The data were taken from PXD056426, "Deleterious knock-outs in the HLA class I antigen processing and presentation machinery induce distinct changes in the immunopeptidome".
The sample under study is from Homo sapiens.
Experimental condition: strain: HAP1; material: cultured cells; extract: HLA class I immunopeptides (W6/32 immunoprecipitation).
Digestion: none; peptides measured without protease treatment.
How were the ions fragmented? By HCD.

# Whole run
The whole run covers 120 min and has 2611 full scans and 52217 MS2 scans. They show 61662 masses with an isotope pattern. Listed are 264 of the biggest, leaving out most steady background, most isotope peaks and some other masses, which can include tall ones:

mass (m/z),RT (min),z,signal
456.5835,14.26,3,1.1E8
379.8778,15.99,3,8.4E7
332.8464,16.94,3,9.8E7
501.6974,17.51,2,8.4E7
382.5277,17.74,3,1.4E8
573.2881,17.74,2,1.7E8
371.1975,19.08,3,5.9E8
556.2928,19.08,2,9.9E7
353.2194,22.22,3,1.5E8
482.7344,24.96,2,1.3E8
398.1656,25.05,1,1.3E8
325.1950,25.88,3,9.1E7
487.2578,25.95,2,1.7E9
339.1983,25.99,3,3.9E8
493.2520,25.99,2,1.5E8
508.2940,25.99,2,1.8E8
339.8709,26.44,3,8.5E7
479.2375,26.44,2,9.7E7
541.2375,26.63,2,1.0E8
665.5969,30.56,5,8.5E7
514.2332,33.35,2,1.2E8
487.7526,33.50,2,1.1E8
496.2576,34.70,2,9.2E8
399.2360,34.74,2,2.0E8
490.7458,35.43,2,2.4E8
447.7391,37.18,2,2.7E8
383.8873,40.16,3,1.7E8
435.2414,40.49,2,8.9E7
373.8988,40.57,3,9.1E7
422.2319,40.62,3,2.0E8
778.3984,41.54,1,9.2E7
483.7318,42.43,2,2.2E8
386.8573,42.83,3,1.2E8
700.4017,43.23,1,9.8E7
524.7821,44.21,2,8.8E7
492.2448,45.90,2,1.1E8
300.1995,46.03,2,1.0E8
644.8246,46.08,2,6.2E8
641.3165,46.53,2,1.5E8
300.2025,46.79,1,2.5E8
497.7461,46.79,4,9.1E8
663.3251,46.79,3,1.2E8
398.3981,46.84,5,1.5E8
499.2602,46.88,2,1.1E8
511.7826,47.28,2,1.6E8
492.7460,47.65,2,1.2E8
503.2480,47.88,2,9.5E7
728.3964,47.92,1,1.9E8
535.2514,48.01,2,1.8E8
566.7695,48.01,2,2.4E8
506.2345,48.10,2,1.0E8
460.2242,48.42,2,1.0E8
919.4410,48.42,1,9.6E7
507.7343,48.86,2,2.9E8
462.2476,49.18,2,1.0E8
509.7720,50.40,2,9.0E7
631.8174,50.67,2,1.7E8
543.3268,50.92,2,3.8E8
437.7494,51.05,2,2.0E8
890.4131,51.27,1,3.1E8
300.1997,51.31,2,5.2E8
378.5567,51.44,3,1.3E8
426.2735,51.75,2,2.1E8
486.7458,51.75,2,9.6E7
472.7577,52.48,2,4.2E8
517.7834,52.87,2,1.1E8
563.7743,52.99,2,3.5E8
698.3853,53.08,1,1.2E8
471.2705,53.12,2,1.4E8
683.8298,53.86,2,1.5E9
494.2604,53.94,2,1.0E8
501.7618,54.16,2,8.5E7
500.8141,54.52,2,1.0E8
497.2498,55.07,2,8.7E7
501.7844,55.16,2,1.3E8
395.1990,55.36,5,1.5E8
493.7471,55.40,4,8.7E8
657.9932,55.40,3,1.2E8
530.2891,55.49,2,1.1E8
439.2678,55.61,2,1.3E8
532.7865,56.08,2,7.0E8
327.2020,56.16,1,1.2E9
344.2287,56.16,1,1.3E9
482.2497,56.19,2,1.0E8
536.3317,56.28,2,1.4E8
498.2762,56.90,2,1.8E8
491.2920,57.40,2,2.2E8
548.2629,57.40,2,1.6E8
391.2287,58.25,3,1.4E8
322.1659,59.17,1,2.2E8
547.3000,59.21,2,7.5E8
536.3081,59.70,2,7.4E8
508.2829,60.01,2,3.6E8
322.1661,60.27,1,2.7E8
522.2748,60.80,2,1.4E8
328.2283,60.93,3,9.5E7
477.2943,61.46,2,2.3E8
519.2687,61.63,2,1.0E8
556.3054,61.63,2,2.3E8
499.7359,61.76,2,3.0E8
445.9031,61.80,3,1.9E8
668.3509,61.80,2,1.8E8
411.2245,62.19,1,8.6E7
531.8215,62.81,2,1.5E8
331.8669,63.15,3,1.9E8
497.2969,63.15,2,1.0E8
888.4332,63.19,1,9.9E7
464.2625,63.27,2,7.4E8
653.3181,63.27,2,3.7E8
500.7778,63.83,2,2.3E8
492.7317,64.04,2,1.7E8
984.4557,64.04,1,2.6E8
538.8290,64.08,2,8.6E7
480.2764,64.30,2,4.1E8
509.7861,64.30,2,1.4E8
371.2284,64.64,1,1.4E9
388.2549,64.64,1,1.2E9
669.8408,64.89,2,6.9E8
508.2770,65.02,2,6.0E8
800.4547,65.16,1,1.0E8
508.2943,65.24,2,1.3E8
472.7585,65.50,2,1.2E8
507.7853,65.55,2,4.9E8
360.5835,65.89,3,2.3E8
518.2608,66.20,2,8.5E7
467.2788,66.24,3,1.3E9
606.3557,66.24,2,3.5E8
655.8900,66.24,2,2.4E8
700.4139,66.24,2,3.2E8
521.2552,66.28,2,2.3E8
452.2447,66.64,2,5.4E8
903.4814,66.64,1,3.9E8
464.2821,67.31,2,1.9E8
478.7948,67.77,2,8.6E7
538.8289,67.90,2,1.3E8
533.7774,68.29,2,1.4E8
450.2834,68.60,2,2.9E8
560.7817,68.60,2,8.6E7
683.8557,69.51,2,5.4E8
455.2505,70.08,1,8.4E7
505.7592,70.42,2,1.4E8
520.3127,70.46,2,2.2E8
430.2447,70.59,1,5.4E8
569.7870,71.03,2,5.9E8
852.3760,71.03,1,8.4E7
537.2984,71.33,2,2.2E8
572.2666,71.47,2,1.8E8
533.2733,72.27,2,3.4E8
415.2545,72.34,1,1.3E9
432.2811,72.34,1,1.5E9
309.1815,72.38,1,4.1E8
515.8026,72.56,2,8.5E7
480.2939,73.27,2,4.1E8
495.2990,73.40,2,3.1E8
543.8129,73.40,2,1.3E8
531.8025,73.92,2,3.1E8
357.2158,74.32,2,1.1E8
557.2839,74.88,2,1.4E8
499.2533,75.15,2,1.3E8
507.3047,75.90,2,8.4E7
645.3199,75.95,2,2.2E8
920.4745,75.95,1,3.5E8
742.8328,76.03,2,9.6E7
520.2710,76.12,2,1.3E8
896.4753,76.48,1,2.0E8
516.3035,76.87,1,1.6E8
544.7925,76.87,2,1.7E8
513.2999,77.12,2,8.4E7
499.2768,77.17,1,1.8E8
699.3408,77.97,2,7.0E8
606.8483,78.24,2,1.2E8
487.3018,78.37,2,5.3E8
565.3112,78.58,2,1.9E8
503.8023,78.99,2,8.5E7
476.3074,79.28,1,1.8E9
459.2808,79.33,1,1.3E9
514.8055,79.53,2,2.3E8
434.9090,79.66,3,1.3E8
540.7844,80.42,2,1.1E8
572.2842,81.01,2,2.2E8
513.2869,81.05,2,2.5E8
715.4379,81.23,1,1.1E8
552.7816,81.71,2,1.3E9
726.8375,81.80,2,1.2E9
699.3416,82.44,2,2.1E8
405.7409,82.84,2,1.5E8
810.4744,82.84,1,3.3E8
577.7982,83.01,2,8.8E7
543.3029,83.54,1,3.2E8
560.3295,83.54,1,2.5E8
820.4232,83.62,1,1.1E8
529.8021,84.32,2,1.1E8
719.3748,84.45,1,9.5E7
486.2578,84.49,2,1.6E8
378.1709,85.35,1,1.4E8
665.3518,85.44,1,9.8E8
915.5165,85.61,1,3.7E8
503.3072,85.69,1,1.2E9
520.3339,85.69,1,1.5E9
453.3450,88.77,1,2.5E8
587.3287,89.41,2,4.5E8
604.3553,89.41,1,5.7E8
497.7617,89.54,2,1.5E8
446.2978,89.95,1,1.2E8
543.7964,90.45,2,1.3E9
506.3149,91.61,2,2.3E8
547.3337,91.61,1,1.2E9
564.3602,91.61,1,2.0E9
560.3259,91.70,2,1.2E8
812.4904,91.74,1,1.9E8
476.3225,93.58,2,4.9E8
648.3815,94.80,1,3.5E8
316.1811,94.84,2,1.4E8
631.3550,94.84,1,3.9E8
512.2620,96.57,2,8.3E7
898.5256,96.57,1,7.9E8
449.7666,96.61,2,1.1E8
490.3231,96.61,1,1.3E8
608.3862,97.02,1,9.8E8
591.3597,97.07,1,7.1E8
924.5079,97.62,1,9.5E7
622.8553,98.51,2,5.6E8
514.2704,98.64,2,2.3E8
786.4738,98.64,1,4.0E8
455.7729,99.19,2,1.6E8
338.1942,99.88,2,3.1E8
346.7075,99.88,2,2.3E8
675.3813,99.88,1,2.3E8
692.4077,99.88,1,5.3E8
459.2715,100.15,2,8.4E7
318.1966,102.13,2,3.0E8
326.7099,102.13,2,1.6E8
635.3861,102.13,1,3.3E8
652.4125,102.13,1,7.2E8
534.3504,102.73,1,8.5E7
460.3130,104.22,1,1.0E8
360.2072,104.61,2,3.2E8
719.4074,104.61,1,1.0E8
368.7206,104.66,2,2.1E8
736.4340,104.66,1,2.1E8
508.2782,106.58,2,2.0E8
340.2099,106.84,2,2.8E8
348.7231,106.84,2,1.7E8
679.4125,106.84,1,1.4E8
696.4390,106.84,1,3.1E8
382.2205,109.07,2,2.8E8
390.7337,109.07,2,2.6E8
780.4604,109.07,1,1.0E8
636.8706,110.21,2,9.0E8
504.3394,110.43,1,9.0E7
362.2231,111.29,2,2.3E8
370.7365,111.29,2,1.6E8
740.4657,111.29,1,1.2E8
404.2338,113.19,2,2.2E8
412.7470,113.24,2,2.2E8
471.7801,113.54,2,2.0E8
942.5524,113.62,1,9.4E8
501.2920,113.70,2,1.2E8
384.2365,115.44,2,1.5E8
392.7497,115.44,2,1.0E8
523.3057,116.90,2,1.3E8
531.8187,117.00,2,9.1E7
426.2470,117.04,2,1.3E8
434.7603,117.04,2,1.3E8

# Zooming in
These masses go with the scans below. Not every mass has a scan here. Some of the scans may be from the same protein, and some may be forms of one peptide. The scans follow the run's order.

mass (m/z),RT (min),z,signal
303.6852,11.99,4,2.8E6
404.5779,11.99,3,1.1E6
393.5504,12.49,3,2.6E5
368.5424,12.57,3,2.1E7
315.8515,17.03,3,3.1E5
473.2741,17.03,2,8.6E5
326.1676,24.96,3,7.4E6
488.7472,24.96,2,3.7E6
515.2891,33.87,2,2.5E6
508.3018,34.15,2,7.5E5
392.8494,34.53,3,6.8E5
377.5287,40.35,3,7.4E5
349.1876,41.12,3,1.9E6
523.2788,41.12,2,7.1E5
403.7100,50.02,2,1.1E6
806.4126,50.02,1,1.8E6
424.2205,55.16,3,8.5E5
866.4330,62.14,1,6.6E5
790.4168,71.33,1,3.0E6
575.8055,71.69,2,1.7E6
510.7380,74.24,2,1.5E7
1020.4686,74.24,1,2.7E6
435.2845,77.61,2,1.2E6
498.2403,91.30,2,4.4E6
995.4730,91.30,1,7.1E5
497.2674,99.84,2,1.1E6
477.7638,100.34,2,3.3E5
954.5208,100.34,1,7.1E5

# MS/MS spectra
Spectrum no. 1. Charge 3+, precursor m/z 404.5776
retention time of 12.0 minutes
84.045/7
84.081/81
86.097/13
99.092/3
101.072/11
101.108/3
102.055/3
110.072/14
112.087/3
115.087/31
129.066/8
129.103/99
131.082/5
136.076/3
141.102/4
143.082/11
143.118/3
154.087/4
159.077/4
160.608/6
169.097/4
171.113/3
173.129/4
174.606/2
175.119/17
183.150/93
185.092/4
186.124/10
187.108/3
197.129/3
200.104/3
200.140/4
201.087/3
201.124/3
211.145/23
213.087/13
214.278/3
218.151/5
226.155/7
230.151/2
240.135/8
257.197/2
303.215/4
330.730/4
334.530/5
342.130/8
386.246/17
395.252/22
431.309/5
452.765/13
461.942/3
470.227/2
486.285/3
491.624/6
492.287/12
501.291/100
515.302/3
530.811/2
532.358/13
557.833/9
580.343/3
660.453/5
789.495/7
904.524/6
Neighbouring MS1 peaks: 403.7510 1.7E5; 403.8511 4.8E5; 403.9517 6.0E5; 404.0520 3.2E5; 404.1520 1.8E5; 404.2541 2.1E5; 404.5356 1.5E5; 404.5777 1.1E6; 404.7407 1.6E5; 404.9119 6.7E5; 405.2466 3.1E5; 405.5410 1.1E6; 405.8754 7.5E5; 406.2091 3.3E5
Matches:
#1 PLPDEKTKKR [0.99]
Protein: 26S proteasome regulatory subunit 4 (PSMC1, P62191)
Annotated peaks: 501.291 -> y8++, 183.150 -> a2, 84.081 -> immonium K-NH3, 211.145 -> b2, 395.252 -> y6++, 175.119 -> y1, 386.246 -> y6-H2O++, 213.087 -> PD internal, 86.097 -> immonium L/I, 452.765 -> y7++, 532.358 -> y4, 492.287 -> y8-H2O++, 557.833 -> y9++, 342.130 -> PDE internal, 84.045 -> immonium E-H2O, 789.495 -> y6, 904.524 -> y7, 660.453 -> y5, 334.530 -> y8+++, 431.309 -> y3, 185.092 -> PD-CO internal, 330.730 -> y5++, 303.215 -> y2, 102.055 -> immonium E, 101.108 -> immonium K, 112.087 -> immonium R-NH3, 230.151 -> KT internal, 470.227 -> PDEK internal, 257.197 -> KK internal

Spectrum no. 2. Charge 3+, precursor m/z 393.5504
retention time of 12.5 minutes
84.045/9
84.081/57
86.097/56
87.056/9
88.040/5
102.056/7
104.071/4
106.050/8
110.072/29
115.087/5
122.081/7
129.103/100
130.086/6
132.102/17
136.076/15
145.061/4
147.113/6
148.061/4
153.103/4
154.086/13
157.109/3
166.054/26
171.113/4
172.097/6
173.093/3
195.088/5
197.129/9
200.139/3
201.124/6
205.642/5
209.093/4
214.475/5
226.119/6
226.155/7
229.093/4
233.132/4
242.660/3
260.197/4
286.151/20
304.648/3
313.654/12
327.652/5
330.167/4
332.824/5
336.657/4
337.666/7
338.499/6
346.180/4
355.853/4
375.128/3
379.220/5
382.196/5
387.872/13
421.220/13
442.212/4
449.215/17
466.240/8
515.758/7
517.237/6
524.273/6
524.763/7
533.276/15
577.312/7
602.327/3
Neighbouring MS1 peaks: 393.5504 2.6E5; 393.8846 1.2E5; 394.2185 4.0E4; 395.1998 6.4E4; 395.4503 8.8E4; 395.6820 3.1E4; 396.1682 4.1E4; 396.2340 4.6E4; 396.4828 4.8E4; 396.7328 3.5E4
Matches:
#1 REYKNNNKL [0.99]
Protein: Chromodomain-helicase-DNA-binding protein 7 (CHD7, Q9P2D1)
Annotated peaks: 84.081 -> immonium K-NH3, 86.097 -> immonium L/I, 286.151 -> b2, 132.102 -> y1, 449.215 -> b3, 136.076 -> immonium Y, 421.220 -> a3, 387.872 -> p-NH3+++, 84.045 -> immonium E-H2O, 87.056 -> immonium N, 577.312 -> b4, 337.666 -> b5-NH3++, 102.056 -> immonium E, 515.758 -> b8-NH3++, 524.273 -> b8++, 346.180 -> b5++, 260.197 -> y2, 602.327 -> y5

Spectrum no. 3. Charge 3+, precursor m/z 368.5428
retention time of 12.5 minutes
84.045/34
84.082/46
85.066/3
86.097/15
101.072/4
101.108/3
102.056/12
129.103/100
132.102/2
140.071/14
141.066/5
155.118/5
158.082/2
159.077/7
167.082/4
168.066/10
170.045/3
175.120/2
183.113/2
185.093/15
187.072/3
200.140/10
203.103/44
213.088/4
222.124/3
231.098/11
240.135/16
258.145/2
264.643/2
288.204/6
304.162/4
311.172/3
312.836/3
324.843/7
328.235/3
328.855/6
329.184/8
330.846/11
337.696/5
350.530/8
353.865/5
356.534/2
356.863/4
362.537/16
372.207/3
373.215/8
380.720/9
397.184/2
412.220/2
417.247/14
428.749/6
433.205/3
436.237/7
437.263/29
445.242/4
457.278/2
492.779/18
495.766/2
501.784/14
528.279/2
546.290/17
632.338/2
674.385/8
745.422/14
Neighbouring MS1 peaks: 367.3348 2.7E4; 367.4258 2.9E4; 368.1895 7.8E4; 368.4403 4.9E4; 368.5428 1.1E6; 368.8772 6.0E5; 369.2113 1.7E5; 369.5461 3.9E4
Matches:
#1 TEKAKEERL [0.99]
Protein: Inner centromere protein (INCENP, Q9NQS7)
Annotated peaks: 84.082 -> immonium K-NH3, 203.103 -> a2, 84.045 -> immonium E-H2O, 437.263 -> y7++, 492.779 -> y8-H2O++, 546.290 -> y4, 362.537 -> p-H2O+++, 86.097 -> immonium L/I, 745.422 -> y6, 417.247 -> y3, 501.784 -> y8++, 102.056 -> immonium E, 231.098 -> b2, 373.215 -> y6++, 329.184 -> y5-NH3++, 674.385 -> y5, 428.749 -> y7-NH3++, 288.204 -> y2, 337.696 -> y5++, 213.088 -> b2-H2O, 328.235 -> KAK internal, 101.108 -> immonium K, 457.278 -> EKAK internal, 132.102 -> y1, 528.279 -> y4-H2O, 264.643 -> y4-H2O++, 412.220 -> b4-H2O

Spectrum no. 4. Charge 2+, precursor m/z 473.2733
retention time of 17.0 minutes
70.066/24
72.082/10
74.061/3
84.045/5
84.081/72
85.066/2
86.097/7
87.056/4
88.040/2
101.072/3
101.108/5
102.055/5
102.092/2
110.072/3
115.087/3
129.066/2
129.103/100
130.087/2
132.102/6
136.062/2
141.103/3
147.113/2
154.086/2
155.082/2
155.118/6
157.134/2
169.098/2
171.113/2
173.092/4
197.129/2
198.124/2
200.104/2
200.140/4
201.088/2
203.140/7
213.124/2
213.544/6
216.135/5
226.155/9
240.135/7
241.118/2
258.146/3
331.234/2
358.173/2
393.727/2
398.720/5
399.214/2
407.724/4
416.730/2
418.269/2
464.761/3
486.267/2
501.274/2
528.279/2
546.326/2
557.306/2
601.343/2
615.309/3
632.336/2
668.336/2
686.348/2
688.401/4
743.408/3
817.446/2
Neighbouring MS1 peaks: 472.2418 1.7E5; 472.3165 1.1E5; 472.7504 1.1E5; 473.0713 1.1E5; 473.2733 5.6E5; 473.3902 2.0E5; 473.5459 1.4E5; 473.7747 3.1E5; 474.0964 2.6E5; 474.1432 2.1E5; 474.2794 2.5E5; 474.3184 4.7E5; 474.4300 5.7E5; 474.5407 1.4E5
Matches:
#1 KEAAGASKAL [0.99]
Protein: Inner centromere protein (INCENP, Q9NQS7)
Annotated peaks: 84.081 -> immonium K-NH3, 86.097 -> immonium L/I, 240.135 -> b2-H2O, 203.140 -> y2, 132.102 -> y1, 101.108 -> a1, 102.055 -> immonium E, 398.720 -> b9-H2O++, 84.045 -> immonium E-H2O, 407.724 -> b9++, 688.401 -> y8, 615.309 -> b7, 258.146 -> b2, 743.408 -> b8, 464.761 -> p-NH3++, 546.326 -> y6, 331.234 -> y3, 817.446 -> y9, 399.214 -> b9-NH3++, 241.118 -> b2-NH3, 418.269 -> y4, 528.279 -> b6

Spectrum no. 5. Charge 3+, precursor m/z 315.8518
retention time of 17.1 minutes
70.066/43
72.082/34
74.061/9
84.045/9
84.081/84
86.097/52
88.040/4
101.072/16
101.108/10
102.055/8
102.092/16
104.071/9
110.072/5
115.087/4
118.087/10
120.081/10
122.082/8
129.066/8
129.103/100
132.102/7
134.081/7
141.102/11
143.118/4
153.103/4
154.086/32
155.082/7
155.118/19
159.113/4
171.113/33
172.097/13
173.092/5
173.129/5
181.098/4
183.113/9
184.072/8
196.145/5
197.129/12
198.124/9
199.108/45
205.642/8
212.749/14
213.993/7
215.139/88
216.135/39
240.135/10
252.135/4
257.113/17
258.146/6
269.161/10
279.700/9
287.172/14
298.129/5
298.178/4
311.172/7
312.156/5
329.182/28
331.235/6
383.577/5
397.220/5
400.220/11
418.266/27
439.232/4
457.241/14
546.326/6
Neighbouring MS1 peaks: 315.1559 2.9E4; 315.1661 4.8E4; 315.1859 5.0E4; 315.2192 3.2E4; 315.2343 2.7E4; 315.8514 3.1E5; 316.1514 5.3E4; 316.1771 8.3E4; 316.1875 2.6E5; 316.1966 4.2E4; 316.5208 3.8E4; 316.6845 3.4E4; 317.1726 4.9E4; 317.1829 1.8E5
Same neutral mass as scan 4, at another charge and at about the same time. Shared peaks include that scan's b2, y1, y3, y4 and y6.
Matches:
#1 KEAAGASKAL [0.99]
Protein: Inner centromere protein (INCENP, Q9NQS7)
Annotated peaks: 84.081 -> immonium K-NH3, 86.097 -> immonium L/I, 329.182 -> b3, 418.266 -> y4, 457.241 -> b5, 400.220 -> b4, 101.108 -> a1, 240.135 -> b2-H2O, 84.045 -> immonium E-H2O, 102.055 -> immonium E, 132.102 -> y1, 311.172 -> b3-H2O, 258.146 -> b2, 546.326 -> y6, 331.235 -> y3, 312.156 -> b3-NH3, 439.232 -> b5-H2O

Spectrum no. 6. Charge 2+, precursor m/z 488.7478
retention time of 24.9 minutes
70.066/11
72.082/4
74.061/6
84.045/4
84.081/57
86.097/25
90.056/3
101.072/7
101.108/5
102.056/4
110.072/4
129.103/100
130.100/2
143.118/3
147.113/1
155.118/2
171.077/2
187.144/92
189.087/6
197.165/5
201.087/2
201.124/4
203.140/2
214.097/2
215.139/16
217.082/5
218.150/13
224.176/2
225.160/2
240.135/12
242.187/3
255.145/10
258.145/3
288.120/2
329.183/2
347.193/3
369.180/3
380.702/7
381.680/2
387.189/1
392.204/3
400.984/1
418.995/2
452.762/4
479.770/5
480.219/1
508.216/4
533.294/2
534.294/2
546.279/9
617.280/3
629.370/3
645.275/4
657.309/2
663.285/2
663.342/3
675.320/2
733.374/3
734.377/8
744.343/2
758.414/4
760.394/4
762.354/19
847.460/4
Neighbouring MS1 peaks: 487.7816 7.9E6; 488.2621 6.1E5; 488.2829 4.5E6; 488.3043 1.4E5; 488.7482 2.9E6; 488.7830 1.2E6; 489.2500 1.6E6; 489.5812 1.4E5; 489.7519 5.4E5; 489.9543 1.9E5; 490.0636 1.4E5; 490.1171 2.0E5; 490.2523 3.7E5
Matches:
#1 TLSEGPHHV [0.99]
Protein: Dynamin-like GTPase OPA1, mitochondrial (OPA1, O60313)
Annotated peaks: 187.144 -> a2, 86.097 -> immonium L/I, 762.354 -> y7, 215.139 -> b2, 70.066 -> immonium P, 255.145 -> y2, 546.279 -> y5, 74.061 -> a1, 102.056 -> immonium E, 84.045 -> immonium E-H2O, 110.072 -> immonium H, 72.082 -> immonium V, 392.204 -> y3, 381.680 -> y7++, 675.320 -> y6, 744.343 -> y7-H2O, 657.309 -> y6-H2O, 387.189 -> LSEG internal

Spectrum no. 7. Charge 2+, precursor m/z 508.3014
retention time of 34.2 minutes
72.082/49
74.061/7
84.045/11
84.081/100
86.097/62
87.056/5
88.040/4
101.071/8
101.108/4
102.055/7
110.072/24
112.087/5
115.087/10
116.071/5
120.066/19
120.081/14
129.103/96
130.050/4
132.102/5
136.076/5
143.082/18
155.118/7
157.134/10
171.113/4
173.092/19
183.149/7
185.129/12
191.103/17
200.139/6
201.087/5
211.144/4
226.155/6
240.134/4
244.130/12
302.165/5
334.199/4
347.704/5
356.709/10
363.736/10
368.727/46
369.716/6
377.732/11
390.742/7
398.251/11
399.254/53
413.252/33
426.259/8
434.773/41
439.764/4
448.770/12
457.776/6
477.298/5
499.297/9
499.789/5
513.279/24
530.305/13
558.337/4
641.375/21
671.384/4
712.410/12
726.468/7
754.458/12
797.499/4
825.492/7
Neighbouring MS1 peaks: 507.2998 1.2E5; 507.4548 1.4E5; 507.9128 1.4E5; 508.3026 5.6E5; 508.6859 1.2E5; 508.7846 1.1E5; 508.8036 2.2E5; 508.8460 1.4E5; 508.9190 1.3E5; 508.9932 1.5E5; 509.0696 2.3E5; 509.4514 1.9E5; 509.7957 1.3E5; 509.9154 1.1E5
Matches:
#1 RLQDKLAAT [0.95]
Protein: Mitoregulin (MTLN, Q8NCU8)
Annotated peaks: 84.081 -> immonium K-NH3, 86.097 -> immonium L/I, 368.727 -> b6-H2O++, 413.252 -> b7++, 513.279 -> b4, 641.375 -> b5, 120.066 -> y1, 173.092 -> y2-H2O, 191.103 -> y2, 244.130 -> y3-H2O, 754.458 -> b6, 448.770 -> b8++, 377.732 -> b6++, 84.045 -> immonium Q-NH3, 398.251 -> b3, 499.297 -> p-H2O++, 101.071 -> immonium Q, 825.492 -> b7, 102.055 -> y1-H2O, 726.468 -> a6, 74.061 -> immonium T, 499.789 -> p-NH3++, 112.087 -> immonium R-NH3, 88.040 -> immonium D, 797.499 -> a7, 439.764 -> b8-H2O++, 101.108 -> immonium K

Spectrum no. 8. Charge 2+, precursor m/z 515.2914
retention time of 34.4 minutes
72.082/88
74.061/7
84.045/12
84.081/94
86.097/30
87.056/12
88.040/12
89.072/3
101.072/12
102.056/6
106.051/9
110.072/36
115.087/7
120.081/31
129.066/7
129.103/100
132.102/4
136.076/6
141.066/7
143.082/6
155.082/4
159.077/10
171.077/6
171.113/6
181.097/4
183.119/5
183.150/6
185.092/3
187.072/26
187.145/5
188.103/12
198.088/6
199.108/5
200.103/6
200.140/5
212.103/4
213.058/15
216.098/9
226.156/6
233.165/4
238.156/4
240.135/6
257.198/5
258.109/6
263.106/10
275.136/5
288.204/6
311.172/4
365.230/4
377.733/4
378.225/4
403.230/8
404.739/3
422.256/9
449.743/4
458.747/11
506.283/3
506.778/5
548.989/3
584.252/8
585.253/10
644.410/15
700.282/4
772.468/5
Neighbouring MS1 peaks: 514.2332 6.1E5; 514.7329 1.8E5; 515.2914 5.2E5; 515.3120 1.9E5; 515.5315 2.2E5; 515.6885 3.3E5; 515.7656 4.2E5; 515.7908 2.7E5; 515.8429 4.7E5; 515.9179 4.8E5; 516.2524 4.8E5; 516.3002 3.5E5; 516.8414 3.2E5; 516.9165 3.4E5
Matches:
#1 GEAQKIDRL [0.80]
#2 GEAQKVERL [0.20]
Different peptides fit this precursor.
Protein: Brefeldin A-inhibited guanine nucleotide-exchange protein 1 (ARFGEF1, Q9Y6D6) (or a close relative), if the peptide is right
Annotated peaks, taking the likeliest candidate: 84.081 -> immonium K-NH3, 86.097 -> immonium L/I, 187.072 -> b2, 644.410 -> y5, 101.072 -> immonium Q, 88.040 -> immonium D, 84.045 -> immonium E-H2O, 159.077 -> a2, 422.256 -> y7++, 403.230 -> y3, 288.204 -> y2, 258.109 -> b3, 102.056 -> immonium E, 506.778 -> p-NH3++, 772.468 -> y6, 132.102 -> y1, 377.733 -> y6-H2O++, 378.225 -> y6-NH3++, 449.743 -> b8++, 506.283 -> p-H2O++

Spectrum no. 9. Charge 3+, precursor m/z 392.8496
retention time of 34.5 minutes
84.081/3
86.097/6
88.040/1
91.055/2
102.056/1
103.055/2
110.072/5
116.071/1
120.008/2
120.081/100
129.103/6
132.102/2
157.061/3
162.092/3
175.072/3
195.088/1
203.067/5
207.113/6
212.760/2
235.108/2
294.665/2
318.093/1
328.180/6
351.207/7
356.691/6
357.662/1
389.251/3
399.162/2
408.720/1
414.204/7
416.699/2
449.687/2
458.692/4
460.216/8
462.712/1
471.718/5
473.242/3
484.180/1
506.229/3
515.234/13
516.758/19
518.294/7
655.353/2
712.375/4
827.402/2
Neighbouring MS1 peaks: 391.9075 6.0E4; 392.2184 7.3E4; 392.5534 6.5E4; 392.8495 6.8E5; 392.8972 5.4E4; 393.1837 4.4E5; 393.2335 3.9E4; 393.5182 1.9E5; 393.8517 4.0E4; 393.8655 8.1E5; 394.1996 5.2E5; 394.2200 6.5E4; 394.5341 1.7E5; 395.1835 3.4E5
Matches:
#1 FSDDGHERTL [0.99]
Protein: Sialate:O-sulfotransferase 1 (WSCD1, Q658N2)
Annotated peaks: 120.081 -> immonium F, 515.234 -> y9++, 414.204 -> y7++, 518.294 -> y4, 86.097 -> immonium L/I, 328.180 -> y5++, 207.113 -> a2, 356.691 -> y6++, 471.718 -> y8++, 110.072 -> immonium H, 203.067 -> SD internal, 712.375 -> y6, 389.251 -> y3, 506.229 -> y9-H2O++, 175.072 -> SD-CO internal, 655.353 -> y5, 827.402 -> y7, 132.102 -> y1, 235.108 -> b2, 195.088 -> GH internal, 318.093 -> SDD internal, 462.712 -> y8-H2O++, 88.040 -> immonium D, 102.056 -> immonium E

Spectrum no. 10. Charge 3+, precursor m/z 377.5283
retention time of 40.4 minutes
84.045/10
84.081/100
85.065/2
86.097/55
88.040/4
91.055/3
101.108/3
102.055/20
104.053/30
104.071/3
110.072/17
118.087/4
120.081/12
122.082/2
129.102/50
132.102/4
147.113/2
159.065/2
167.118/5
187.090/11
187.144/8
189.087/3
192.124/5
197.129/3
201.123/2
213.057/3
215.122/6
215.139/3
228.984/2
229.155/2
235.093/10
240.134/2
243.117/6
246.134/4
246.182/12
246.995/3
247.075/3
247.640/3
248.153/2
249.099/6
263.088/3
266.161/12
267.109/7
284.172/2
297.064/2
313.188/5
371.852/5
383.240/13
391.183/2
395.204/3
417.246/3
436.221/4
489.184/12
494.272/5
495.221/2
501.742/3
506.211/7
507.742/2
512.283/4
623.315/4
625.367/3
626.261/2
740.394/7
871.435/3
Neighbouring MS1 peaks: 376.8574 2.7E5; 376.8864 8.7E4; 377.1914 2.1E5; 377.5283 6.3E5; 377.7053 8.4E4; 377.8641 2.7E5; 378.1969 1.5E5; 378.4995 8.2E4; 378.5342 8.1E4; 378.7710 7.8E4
Matches:
#1 KMMDLEHKV [0.99]
Protein: Chromodomain-helicase-DNA-binding protein 7 (CHD7, Q9P2D1)
Annotated peaks: 84.081 -> immonium K-NH3, 86.097 -> immonium L/I, 104.053 -> immonium M, 102.055 -> immonium E, 110.072 -> immonium H, 383.240 -> y3, 246.182 -> y2, 266.161 -> HK internal, 489.184 -> b4-NH3, 187.090 -> b3-H2O++, 235.093 -> MM-CO internal, 84.045 -> immonium E-H2O, 740.394 -> y6, 267.109 -> EH internal, 506.211 -> b4, 243.117 -> b2-NH3, 249.099 -> EH-H2O internal, 192.124 -> y3++, 371.852 -> p-NH3+++, 313.188 -> y5++, 494.272 -> y4-H2O, 118.087 -> y1, 436.221 -> y7++, 512.283 -> y4, 88.040 -> immonium D, 247.075 -> MD internal, 871.435 -> y7, 501.742 -> y8++, 263.088 -> MM internal, 395.204 -> EHK internal, 625.367 -> y5, 247.640 -> y4-H2O++, 101.108 -> a1, 495.221 -> DLEH internal, 229.155 -> y2-NH3, 391.183 -> b3

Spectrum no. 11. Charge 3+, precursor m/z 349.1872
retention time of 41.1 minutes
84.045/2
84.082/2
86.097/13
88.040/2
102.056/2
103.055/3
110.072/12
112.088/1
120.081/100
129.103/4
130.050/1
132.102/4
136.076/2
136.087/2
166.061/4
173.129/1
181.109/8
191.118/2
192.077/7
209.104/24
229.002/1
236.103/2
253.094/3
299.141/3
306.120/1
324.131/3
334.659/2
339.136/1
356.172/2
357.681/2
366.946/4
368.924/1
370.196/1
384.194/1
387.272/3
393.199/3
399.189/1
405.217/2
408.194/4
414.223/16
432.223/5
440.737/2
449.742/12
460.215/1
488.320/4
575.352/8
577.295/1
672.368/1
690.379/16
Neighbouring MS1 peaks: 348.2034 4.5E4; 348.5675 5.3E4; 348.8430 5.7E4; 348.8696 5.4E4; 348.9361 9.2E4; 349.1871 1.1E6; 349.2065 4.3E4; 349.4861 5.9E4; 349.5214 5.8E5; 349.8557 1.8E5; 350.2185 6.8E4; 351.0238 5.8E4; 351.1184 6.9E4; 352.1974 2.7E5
Matches:
#1 FAHDSTRVI [0.99]
Protein: Pumilio homolog 3 (PUM3, Q15397)
Annotated peaks: 120.081 -> immonium F, 209.104 -> AH internal, 414.223 -> y7++, 690.379 -> y6, 86.097 -> immonium L/I, 449.742 -> y8++, 110.072 -> immonium H, 575.352 -> y5, 181.109 -> AH-CO internal, 488.320 -> y4, 132.102 -> y1, 408.194 -> b7++, 324.131 -> AHD internal, 387.272 -> y3, 253.094 -> HD internal, 88.040 -> immonium D, 356.172 -> b3, 405.217 -> y7-H2O++, 236.103 -> b4++, 440.737 -> y8-H2O++, 191.118 -> a2, 460.215 -> DSTR internal, 672.368 -> y6-H2O, 399.189 -> b7-H2O++, 112.088 -> immonium R-NH3

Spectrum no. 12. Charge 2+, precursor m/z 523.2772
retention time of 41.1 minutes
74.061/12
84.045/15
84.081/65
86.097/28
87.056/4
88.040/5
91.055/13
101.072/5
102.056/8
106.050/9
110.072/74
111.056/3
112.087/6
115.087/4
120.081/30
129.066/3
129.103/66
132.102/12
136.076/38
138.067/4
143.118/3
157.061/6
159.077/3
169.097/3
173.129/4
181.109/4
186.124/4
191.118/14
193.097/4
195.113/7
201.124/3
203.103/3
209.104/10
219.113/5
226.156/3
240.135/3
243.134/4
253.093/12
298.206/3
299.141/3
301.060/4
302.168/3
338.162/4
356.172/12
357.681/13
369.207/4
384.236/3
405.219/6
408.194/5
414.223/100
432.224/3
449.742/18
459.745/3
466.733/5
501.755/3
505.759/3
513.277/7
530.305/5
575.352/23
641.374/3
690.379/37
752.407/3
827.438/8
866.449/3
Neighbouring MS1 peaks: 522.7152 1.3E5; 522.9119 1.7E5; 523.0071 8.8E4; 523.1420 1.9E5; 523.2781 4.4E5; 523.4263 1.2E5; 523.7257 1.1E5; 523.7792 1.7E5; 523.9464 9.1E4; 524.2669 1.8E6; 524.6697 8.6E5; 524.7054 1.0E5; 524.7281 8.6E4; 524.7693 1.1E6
The same neutral mass as scan 11, at another charge and at about the same time. Shared peaks include that scan's b3, b7++, y1, y5, y6, y7++ and y8++.
Matches:
#1 FAHDSTRVI [0.99]
Protein: Pumilio homolog 3 (PUM3, Q15397)
Annotated peaks: 414.223 -> y7++, 110.072 -> immonium H, 690.379 -> y6, 120.081 -> immonium F, 86.097 -> immonium L/I, 575.352 -> y5, 449.742 -> y8++, 191.118 -> a2, 74.061 -> immonium T, 356.172 -> b3, 253.093 -> HD internal, 132.102 -> y1, 209.104 -> AH internal, 827.438 -> y7, 405.219 -> y7-H2O++, 112.087 -> immonium R-NH3, 219.113 -> b2, 88.040 -> immonium D, 408.194 -> b7++, 338.162 -> b3-H2O, 181.109 -> AH-CO internal

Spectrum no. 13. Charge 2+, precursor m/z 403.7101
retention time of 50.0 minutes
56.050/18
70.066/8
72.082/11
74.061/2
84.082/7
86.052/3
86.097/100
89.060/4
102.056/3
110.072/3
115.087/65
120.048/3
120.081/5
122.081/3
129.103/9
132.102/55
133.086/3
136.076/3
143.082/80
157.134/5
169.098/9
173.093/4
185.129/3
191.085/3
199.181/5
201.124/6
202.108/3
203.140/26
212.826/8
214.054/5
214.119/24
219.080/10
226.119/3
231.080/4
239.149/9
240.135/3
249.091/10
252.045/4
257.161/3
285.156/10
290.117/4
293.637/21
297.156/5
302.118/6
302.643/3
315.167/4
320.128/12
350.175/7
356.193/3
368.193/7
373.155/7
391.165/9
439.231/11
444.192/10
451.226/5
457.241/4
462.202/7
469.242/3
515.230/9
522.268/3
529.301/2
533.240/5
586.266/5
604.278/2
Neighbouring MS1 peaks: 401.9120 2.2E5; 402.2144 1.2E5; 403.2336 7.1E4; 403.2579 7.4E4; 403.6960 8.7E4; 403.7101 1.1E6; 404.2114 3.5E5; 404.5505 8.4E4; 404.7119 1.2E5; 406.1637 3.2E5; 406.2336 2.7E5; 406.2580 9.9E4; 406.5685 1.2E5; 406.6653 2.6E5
Matches:
#1 AAAAATM(ox)AL [0.99]
Protein: Inner centromere protein (INCENP, Q9NQS7)
Annotated peaks: 86.097 -> immonium L/I, 143.082 -> b2, 115.087 -> a2, 132.102 -> y1, 203.140 -> y2, 214.119 -> b3, 320.128 -> ATM(ox) internal, 439.231 -> b6-H2O, 285.156 -> b4, 219.080 -> M(ox)A internal, 249.091 -> TM(ox) internal, 391.165 -> AATM(ox) internal, 350.175 -> y3, 302.118 -> ATM(ox)-H2O internal, 586.266 -> b7-H2O, 451.226 -> y4, 231.080 -> TM(ox)-H2O internal, 173.093 -> AT internal, 457.241 -> b6, 315.167 -> AAAT internal, 257.161 -> a4, 356.193 -> b5, 191.085 -> M(ox)A-CO internal, 185.129 -> y2-H2O, 604.278 -> b7, 74.061 -> immonium T, 529.301 -> y6-CH4SO

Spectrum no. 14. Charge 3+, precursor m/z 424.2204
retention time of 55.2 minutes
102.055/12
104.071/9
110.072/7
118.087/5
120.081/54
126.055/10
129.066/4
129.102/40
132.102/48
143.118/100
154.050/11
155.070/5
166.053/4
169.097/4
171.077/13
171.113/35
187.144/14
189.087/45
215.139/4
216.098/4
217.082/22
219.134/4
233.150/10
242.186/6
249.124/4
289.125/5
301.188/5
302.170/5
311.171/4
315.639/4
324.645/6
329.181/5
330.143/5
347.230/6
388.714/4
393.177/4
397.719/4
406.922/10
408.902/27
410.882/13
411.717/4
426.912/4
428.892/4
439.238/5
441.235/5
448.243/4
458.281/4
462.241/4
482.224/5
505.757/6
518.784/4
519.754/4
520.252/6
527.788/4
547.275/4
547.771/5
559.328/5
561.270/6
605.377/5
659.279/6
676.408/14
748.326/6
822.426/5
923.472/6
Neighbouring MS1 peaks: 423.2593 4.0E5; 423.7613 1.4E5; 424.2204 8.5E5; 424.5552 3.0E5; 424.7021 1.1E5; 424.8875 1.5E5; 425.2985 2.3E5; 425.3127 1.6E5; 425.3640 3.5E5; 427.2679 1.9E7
Matches:
#1 SEFRKNFETL [0.90]
Protein: Protein PBDC1 (PBDC1, Q9BVG4)
Annotated peaks: 120.081 -> immonium F, 132.102 -> y1, 189.087 -> a2, 217.082 -> b2, 102.055 -> immonium E, 233.150 -> y2, 520.252 -> b4, 561.270 -> b9-H2O++, 527.788 -> y8++, 518.784 -> y8-H2O++, 215.139 -> y2-H2O, 519.754 -> b8++

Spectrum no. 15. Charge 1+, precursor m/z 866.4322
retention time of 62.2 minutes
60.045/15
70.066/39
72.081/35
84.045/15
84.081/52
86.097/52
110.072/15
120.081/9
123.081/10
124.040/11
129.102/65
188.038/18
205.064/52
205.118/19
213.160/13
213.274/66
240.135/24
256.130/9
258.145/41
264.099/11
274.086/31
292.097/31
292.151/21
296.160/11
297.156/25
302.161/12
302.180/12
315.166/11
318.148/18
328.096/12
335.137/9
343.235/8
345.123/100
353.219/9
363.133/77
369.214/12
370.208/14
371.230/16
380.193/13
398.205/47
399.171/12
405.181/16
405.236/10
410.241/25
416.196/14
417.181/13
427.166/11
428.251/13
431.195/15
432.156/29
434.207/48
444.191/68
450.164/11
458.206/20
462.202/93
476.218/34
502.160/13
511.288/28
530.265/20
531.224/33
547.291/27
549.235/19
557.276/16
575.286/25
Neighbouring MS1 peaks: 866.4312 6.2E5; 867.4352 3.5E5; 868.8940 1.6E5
Matches:
#1 GM(ox)SAVISSV [0.99]
Protein: E3 ubiquitin-protein ligase RNF139 (RNF139, Q8WU17)
Annotated peaks: 345.123 -> b4-H2O, 462.202 -> b5, 363.133 -> b4, 444.191 -> b5-H2O, 205.064 -> b2, 86.097 -> immonium L/I, 434.207 -> a5, 398.205 -> b5-CH4SO, 258.145 -> SAV internal, 72.081 -> immonium V, 292.097 -> b3, 511.288 -> b6-CH4SO, 547.291 -> a6, 575.286 -> b6, 240.135 -> SAV-H2O internal, 292.151 -> y3, 205.118 -> y2, 405.181 -> M(ox)SAV internal, 371.230 -> SAVI internal, 557.276 -> b6-H2O, 60.045 -> immonium S, 264.099 -> a3, 405.236 -> y4, 335.137 -> a4

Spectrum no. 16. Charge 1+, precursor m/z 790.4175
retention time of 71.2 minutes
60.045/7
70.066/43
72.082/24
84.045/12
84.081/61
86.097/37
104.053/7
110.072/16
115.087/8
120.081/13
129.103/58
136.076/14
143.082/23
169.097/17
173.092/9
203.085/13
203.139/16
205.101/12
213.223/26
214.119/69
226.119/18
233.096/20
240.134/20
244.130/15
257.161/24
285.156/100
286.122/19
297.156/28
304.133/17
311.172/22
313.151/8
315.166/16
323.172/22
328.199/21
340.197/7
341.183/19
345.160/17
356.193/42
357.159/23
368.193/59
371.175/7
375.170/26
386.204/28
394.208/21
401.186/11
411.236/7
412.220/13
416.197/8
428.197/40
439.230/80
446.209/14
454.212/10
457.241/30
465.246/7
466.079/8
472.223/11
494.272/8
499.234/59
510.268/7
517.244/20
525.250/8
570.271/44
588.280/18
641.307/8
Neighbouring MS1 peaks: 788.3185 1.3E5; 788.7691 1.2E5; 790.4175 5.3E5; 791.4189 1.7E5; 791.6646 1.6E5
Matches:
#1 AAAATMALA [0.65]
#2 AAAAATMAL [0.25]
Different peptides fit this precursor.
Annotated peaks, taking the likeliest candidate: 285.156 -> b4, 214.119 -> b3, 499.234 -> b6-H2O, 368.193 -> b5-H2O, 570.271 -> b7-H2O, 86.097 -> immonium L/I, 386.204 -> b5, 375.170 -> AATM internal, 257.161 -> a4, 143.082 -> b2, 517.244 -> b6, 286.122 -> ATM-H2O internal, 226.119 -> AAT-H2O internal, 588.280 -> b7, 304.133 -> ATM internal, 315.166 -> AAAT internal, 203.139 -> y2, 244.130 -> AAT internal, 115.087 -> a2, 104.053 -> immonium M

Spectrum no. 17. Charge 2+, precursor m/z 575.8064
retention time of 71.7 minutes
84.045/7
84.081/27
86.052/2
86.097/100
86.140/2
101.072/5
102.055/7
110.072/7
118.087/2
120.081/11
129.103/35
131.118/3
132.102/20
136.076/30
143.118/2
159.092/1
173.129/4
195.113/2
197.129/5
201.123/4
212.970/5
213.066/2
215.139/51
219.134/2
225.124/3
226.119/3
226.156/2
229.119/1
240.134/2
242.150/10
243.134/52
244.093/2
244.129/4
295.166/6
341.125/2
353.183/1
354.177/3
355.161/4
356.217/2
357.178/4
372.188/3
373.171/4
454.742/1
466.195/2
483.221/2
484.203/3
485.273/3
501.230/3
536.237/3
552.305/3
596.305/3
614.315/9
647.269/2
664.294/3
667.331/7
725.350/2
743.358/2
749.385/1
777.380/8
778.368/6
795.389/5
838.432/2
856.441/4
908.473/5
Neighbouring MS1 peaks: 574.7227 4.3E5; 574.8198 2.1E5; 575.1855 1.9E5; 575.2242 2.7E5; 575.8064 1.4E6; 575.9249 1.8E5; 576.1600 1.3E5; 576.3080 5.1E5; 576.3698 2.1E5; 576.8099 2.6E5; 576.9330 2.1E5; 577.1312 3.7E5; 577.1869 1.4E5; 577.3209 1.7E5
Matches:
#1 LEIQDKEYL [0.99]
Protein: Phosphatidylinositol 4-kinase alpha (PI4KA, P42356)
Annotated peaks: 86.097 -> immonium L/I, 243.134 -> b2, 215.139 -> a2, 136.076 -> immonium Y, 84.081 -> immonium K-NH3, 132.102 -> y1, 242.150 -> IQ internal, 777.380 -> y6-H2O, 102.055 -> immonium E, 667.331 -> y5, 84.045 -> immonium E-H2O, 778.368 -> y6-NH3, 295.166 -> y2, 795.389 -> y6, 908.473 -> y7, 101.072 -> immonium Q, 856.441 -> b7, 357.178 -> IQD internal, 244.129 -> DK internal, 355.161 -> DKE-H2O internal, 373.171 -> DKE internal, 501.230 -> QDKE internal, 485.273 -> IQDK internal, 552.305 -> y4, 372.188 -> QDK internal, 225.124 -> b2-H2O, 536.237 -> DKEY internal, 838.432 -> b7-H2O, 356.217 -> b3, 244.093 -> QD internal, 454.742 -> y7++

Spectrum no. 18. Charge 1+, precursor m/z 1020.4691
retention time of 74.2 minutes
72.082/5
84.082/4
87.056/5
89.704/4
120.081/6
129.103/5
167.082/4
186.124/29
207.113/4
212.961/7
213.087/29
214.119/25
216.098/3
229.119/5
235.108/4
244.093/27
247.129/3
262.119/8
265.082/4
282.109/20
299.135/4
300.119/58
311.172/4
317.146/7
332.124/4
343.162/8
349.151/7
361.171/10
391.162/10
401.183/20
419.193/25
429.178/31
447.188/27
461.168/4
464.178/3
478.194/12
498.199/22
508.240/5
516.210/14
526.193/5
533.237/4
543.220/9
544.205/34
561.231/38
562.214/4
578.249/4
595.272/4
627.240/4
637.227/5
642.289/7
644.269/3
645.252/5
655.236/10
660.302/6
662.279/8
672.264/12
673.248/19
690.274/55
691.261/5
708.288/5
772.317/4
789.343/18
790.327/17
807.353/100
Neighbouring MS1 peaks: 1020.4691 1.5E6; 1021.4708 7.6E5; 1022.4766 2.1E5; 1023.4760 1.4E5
Matches:
#1 NVPDSFNEV [0.99]
Protein: Integrator complex subunit 2 (INTS2, Q9H0H0)
Annotated peaks: 807.353 -> y7, 300.119 -> PDS internal, 690.274 -> PDSFNE internal, 561.231 -> PDSFN internal, 186.124 -> a2, 447.188 -> PDSF internal, 214.119 -> b2, 282.109 -> PDS-H2O internal, 789.343 -> y7-H2O, 790.327 -> y7-NH3, 478.194 -> SFNE internal, 391.162 -> FNE internal, 361.171 -> y3, 343.162 -> y3-H2O, 642.289 -> b6-H2O, 349.151 -> SFN internal, 660.302 -> b6, 120.081 -> immonium F, 87.056 -> a1, 508.240 -> y4, 229.119 -> y2-H2O, 72.082 -> immonium V, 595.272 -> y5, 311.172 -> b3, 578.249 -> y5-NH3, 247.129 -> y2, 464.178 -> DSFN internal

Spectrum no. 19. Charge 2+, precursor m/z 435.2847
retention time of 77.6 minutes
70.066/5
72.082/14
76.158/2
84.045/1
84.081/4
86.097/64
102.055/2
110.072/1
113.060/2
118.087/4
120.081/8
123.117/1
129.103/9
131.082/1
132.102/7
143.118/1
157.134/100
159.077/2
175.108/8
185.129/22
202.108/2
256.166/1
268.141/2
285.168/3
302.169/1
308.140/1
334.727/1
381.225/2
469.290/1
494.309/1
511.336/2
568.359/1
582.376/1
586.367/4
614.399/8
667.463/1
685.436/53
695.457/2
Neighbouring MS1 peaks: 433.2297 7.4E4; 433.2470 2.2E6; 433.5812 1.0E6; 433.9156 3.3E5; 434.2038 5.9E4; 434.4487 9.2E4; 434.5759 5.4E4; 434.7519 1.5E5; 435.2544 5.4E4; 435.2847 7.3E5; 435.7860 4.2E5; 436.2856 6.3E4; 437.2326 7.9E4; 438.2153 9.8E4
Matches:
#1 AIAGRLLGV [0.99]
Protein: H(+)/Cl(-) exchange transporter 5 (CLCN5, P51795)
Annotated peaks: 157.134 -> a2, 86.097 -> immonium L/I, 685.436 -> y7, 185.129 -> b2, 72.082 -> immonium V, 614.399 -> y6, 175.108 -> y2, 118.087 -> y1, 285.168 -> AGR internal, 695.457 -> b7, 469.290 -> b5, 256.166 -> b3, 667.463 -> a7, 582.376 -> b6

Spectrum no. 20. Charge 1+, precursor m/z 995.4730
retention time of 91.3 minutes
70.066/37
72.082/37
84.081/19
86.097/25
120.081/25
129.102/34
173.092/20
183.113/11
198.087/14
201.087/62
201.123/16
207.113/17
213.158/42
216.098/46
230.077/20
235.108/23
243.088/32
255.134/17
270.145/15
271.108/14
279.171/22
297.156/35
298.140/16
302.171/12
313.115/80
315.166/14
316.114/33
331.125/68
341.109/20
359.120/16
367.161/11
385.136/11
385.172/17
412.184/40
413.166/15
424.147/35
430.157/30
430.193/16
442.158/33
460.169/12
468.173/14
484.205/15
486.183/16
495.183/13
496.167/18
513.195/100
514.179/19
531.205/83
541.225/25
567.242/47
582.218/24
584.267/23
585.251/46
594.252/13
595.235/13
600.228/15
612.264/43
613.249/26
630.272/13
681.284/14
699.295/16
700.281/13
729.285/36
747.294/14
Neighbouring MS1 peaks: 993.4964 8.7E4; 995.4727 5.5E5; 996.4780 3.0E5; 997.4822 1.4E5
Matches:
#1 AEDNTVSFL [0.99]
Protein: Platelet glycoprotein 4 (CD36, P16671)
Annotated peaks: 513.195 -> b5-H2O, 531.205 -> b5, 313.115 -> DNT-H2O internal, 331.125 -> DNT internal, 201.087 -> b2, 612.264 -> b6-H2O, 72.082 -> immonium V, 297.156 -> NTV-H2O internal, 316.114 -> b3, 430.157 -> b4, 613.249 -> b6-NH3, 120.081 -> immonium F, 86.097 -> immonium L/I, 279.171 -> y2, 341.109 -> EDN-H2O internal, 173.092 -> a2, 514.179 -> b5-NH3, 430.193 -> DNTV internal, 359.120 -> EDN internal, 699.295 -> b7-H2O, 315.166 -> NTV internal, 630.272 -> b6, 700.281 -> b7-NH3, 460.169 -> EDNT internal

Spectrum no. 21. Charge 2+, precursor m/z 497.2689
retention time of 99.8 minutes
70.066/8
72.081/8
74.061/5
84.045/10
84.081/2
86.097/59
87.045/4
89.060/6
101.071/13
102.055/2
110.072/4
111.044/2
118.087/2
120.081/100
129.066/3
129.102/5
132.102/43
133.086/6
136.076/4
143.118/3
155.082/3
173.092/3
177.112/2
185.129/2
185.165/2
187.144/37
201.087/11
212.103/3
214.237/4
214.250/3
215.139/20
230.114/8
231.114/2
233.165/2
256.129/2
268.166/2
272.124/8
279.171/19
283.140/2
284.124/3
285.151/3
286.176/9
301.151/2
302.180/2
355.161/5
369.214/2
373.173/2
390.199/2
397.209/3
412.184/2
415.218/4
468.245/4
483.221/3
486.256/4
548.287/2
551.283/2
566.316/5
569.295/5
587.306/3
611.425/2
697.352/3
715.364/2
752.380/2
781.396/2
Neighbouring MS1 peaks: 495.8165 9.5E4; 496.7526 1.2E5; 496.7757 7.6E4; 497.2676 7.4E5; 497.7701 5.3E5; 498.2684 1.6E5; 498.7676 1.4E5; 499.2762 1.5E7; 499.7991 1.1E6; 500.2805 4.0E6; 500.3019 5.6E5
Matches:
#1 TLAEATQFL [0.99]
Protein: Glutamate receptor-interacting protein 1 (GRIP1, Q9Y3R0)
Annotated peaks: 120.081 -> immonium F, 86.097 -> immonium L/I, 132.102 -> y1, 187.144 -> a2, 215.139 -> b2, 279.171 -> y2, 101.071 -> immonium Q, 201.087 -> AE internal, 84.045 -> immonium E-H2O, 286.176 -> b3, 272.124 -> AEA internal, 230.114 -> TQ internal, 569.295 -> b6-H2O, 74.061 -> a1, 486.256 -> b5, 468.245 -> b5-H2O, 415.218 -> b4, 397.209 -> b4-H2O, 212.103 -> TQ-H2O internal, 697.352 -> b7-H2O, 173.092 -> AT internal, 155.082 -> AT-H2O internal, 587.306 -> b6, 268.166 -> b3-H2O, 301.151 -> ATQ internal, 283.140 -> ATQ-H2O internal, 373.173 -> AEAT internal, 102.055 -> immonium E, 715.364 -> b7, 185.129 -> LA internal, 390.199 -> y3-NH3

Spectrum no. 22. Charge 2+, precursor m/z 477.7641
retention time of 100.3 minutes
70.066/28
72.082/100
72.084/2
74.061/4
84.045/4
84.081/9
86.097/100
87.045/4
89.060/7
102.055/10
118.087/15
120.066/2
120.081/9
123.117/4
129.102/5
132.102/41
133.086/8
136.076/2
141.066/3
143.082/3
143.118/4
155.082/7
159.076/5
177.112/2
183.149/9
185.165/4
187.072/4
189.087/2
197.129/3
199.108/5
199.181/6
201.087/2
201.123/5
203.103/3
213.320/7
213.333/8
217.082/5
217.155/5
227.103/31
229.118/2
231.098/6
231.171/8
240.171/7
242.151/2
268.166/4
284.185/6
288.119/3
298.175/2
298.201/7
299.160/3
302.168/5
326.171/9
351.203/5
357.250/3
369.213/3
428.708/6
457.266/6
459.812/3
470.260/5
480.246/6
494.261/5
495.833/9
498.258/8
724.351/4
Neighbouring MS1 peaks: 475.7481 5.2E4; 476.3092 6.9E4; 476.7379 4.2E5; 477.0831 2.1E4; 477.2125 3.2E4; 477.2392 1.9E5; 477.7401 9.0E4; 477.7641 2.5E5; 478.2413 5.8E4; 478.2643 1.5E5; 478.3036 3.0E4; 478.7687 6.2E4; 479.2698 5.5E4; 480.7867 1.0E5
Matches:
#1 TEGPIPEVL [0.98]
Protein: Cathepsin D (CTSD, P07339)
Annotated peaks: 86.097 -> immonium L/I, 72.082 -> immonium V, 132.102 -> y1, 227.103 -> PE internal, 70.066 -> immonium P, 102.055 -> immonium E, 326.171 -> PEV internal, 498.258 -> b5, 231.171 -> y2, 155.082 -> GP internal, 231.098 -> b2, 457.266 -> y4, 480.246 -> b5-H2O, 199.108 -> PE-CO internal, 159.076 -> EG-CO internal, 470.260 -> a5, 201.123 -> EV-CO internal, 74.061 -> a1, 724.351 -> b7, 84.045 -> immonium E-H2O, 187.072 -> EG internal, 268.166 -> GPI internal, 203.103 -> a2, 288.119 -> b3, 229.118 -> EV internal

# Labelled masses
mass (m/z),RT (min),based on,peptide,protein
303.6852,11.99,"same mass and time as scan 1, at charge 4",PLPDEKTKKR,PSMC1
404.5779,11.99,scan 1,PLPDEKTKKR,PSMC1
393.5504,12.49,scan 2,REYKNNNKL,CHD7
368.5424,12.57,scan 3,TEKAKEERL,INCENP
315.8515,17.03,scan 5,KEAAGASKAL,INCENP
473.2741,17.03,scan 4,KEAAGASKAL,INCENP
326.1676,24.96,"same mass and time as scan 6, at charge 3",TLSEGPHHV,OPA1
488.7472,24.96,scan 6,TLSEGPHHV,OPA1
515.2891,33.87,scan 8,GEAQKIDRL (uncertain),"ARFGEF1 (or a close relative), if the peptide is right"
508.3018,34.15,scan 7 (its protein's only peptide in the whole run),RLQDKLAAT,MTLN (rests on one peptide)
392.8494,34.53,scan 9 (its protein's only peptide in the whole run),FSDDGHERTL,WSCD1 (rests on one peptide)
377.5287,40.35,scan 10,KMMDLEHKV,CHD7
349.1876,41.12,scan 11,FAHDSTRVI,PUM3
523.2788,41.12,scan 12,FAHDSTRVI,PUM3
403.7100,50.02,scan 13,AAAAATM(ox)AL,INCENP
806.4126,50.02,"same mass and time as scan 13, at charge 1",AAAAATM(ox)AL,INCENP
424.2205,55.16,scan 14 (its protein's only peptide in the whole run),SEFRKNFETL,PBDC1 (rests on one peptide)
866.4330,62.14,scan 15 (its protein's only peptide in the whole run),GM(ox)SAVISSV,RNF139 (rests on one peptide)
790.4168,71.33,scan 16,AAAATMALA (uncertain),-
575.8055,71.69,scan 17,LEIQDKEYL,PI4KA
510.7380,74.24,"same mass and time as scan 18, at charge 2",NVPDSFNEV,INTS2
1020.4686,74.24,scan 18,NVPDSFNEV,INTS2
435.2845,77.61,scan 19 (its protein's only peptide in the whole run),AIAGRLLGV,CLCN5 (rests on one peptide)
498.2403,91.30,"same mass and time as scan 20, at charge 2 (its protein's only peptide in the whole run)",AEDNTVSFL,CD36 (rests on one peptide)
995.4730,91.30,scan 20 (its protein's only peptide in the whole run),AEDNTVSFL,CD36 (rests on one peptide)
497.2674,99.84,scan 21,TLAEATQFL,GRIP1
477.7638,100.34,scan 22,TEGPIPEVL,CTSD
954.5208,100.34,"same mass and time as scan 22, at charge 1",TEGPIPEVL,CTSD

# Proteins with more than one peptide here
- Scans 2 and 10: 2 peptides of Chromodomain-helicase-DNA-binding protein 7 (CHD7, Q9P2D1). These scans cover residues 960-968 and 1122-1130 of its 2997 residues.
- Scans 3, 4, 5 and 13: 3 peptides of Inner centromere protein (INCENP, Q9NQS7). These scans cover residues 130-138, 610-618 and 781-790 of its 918 residues.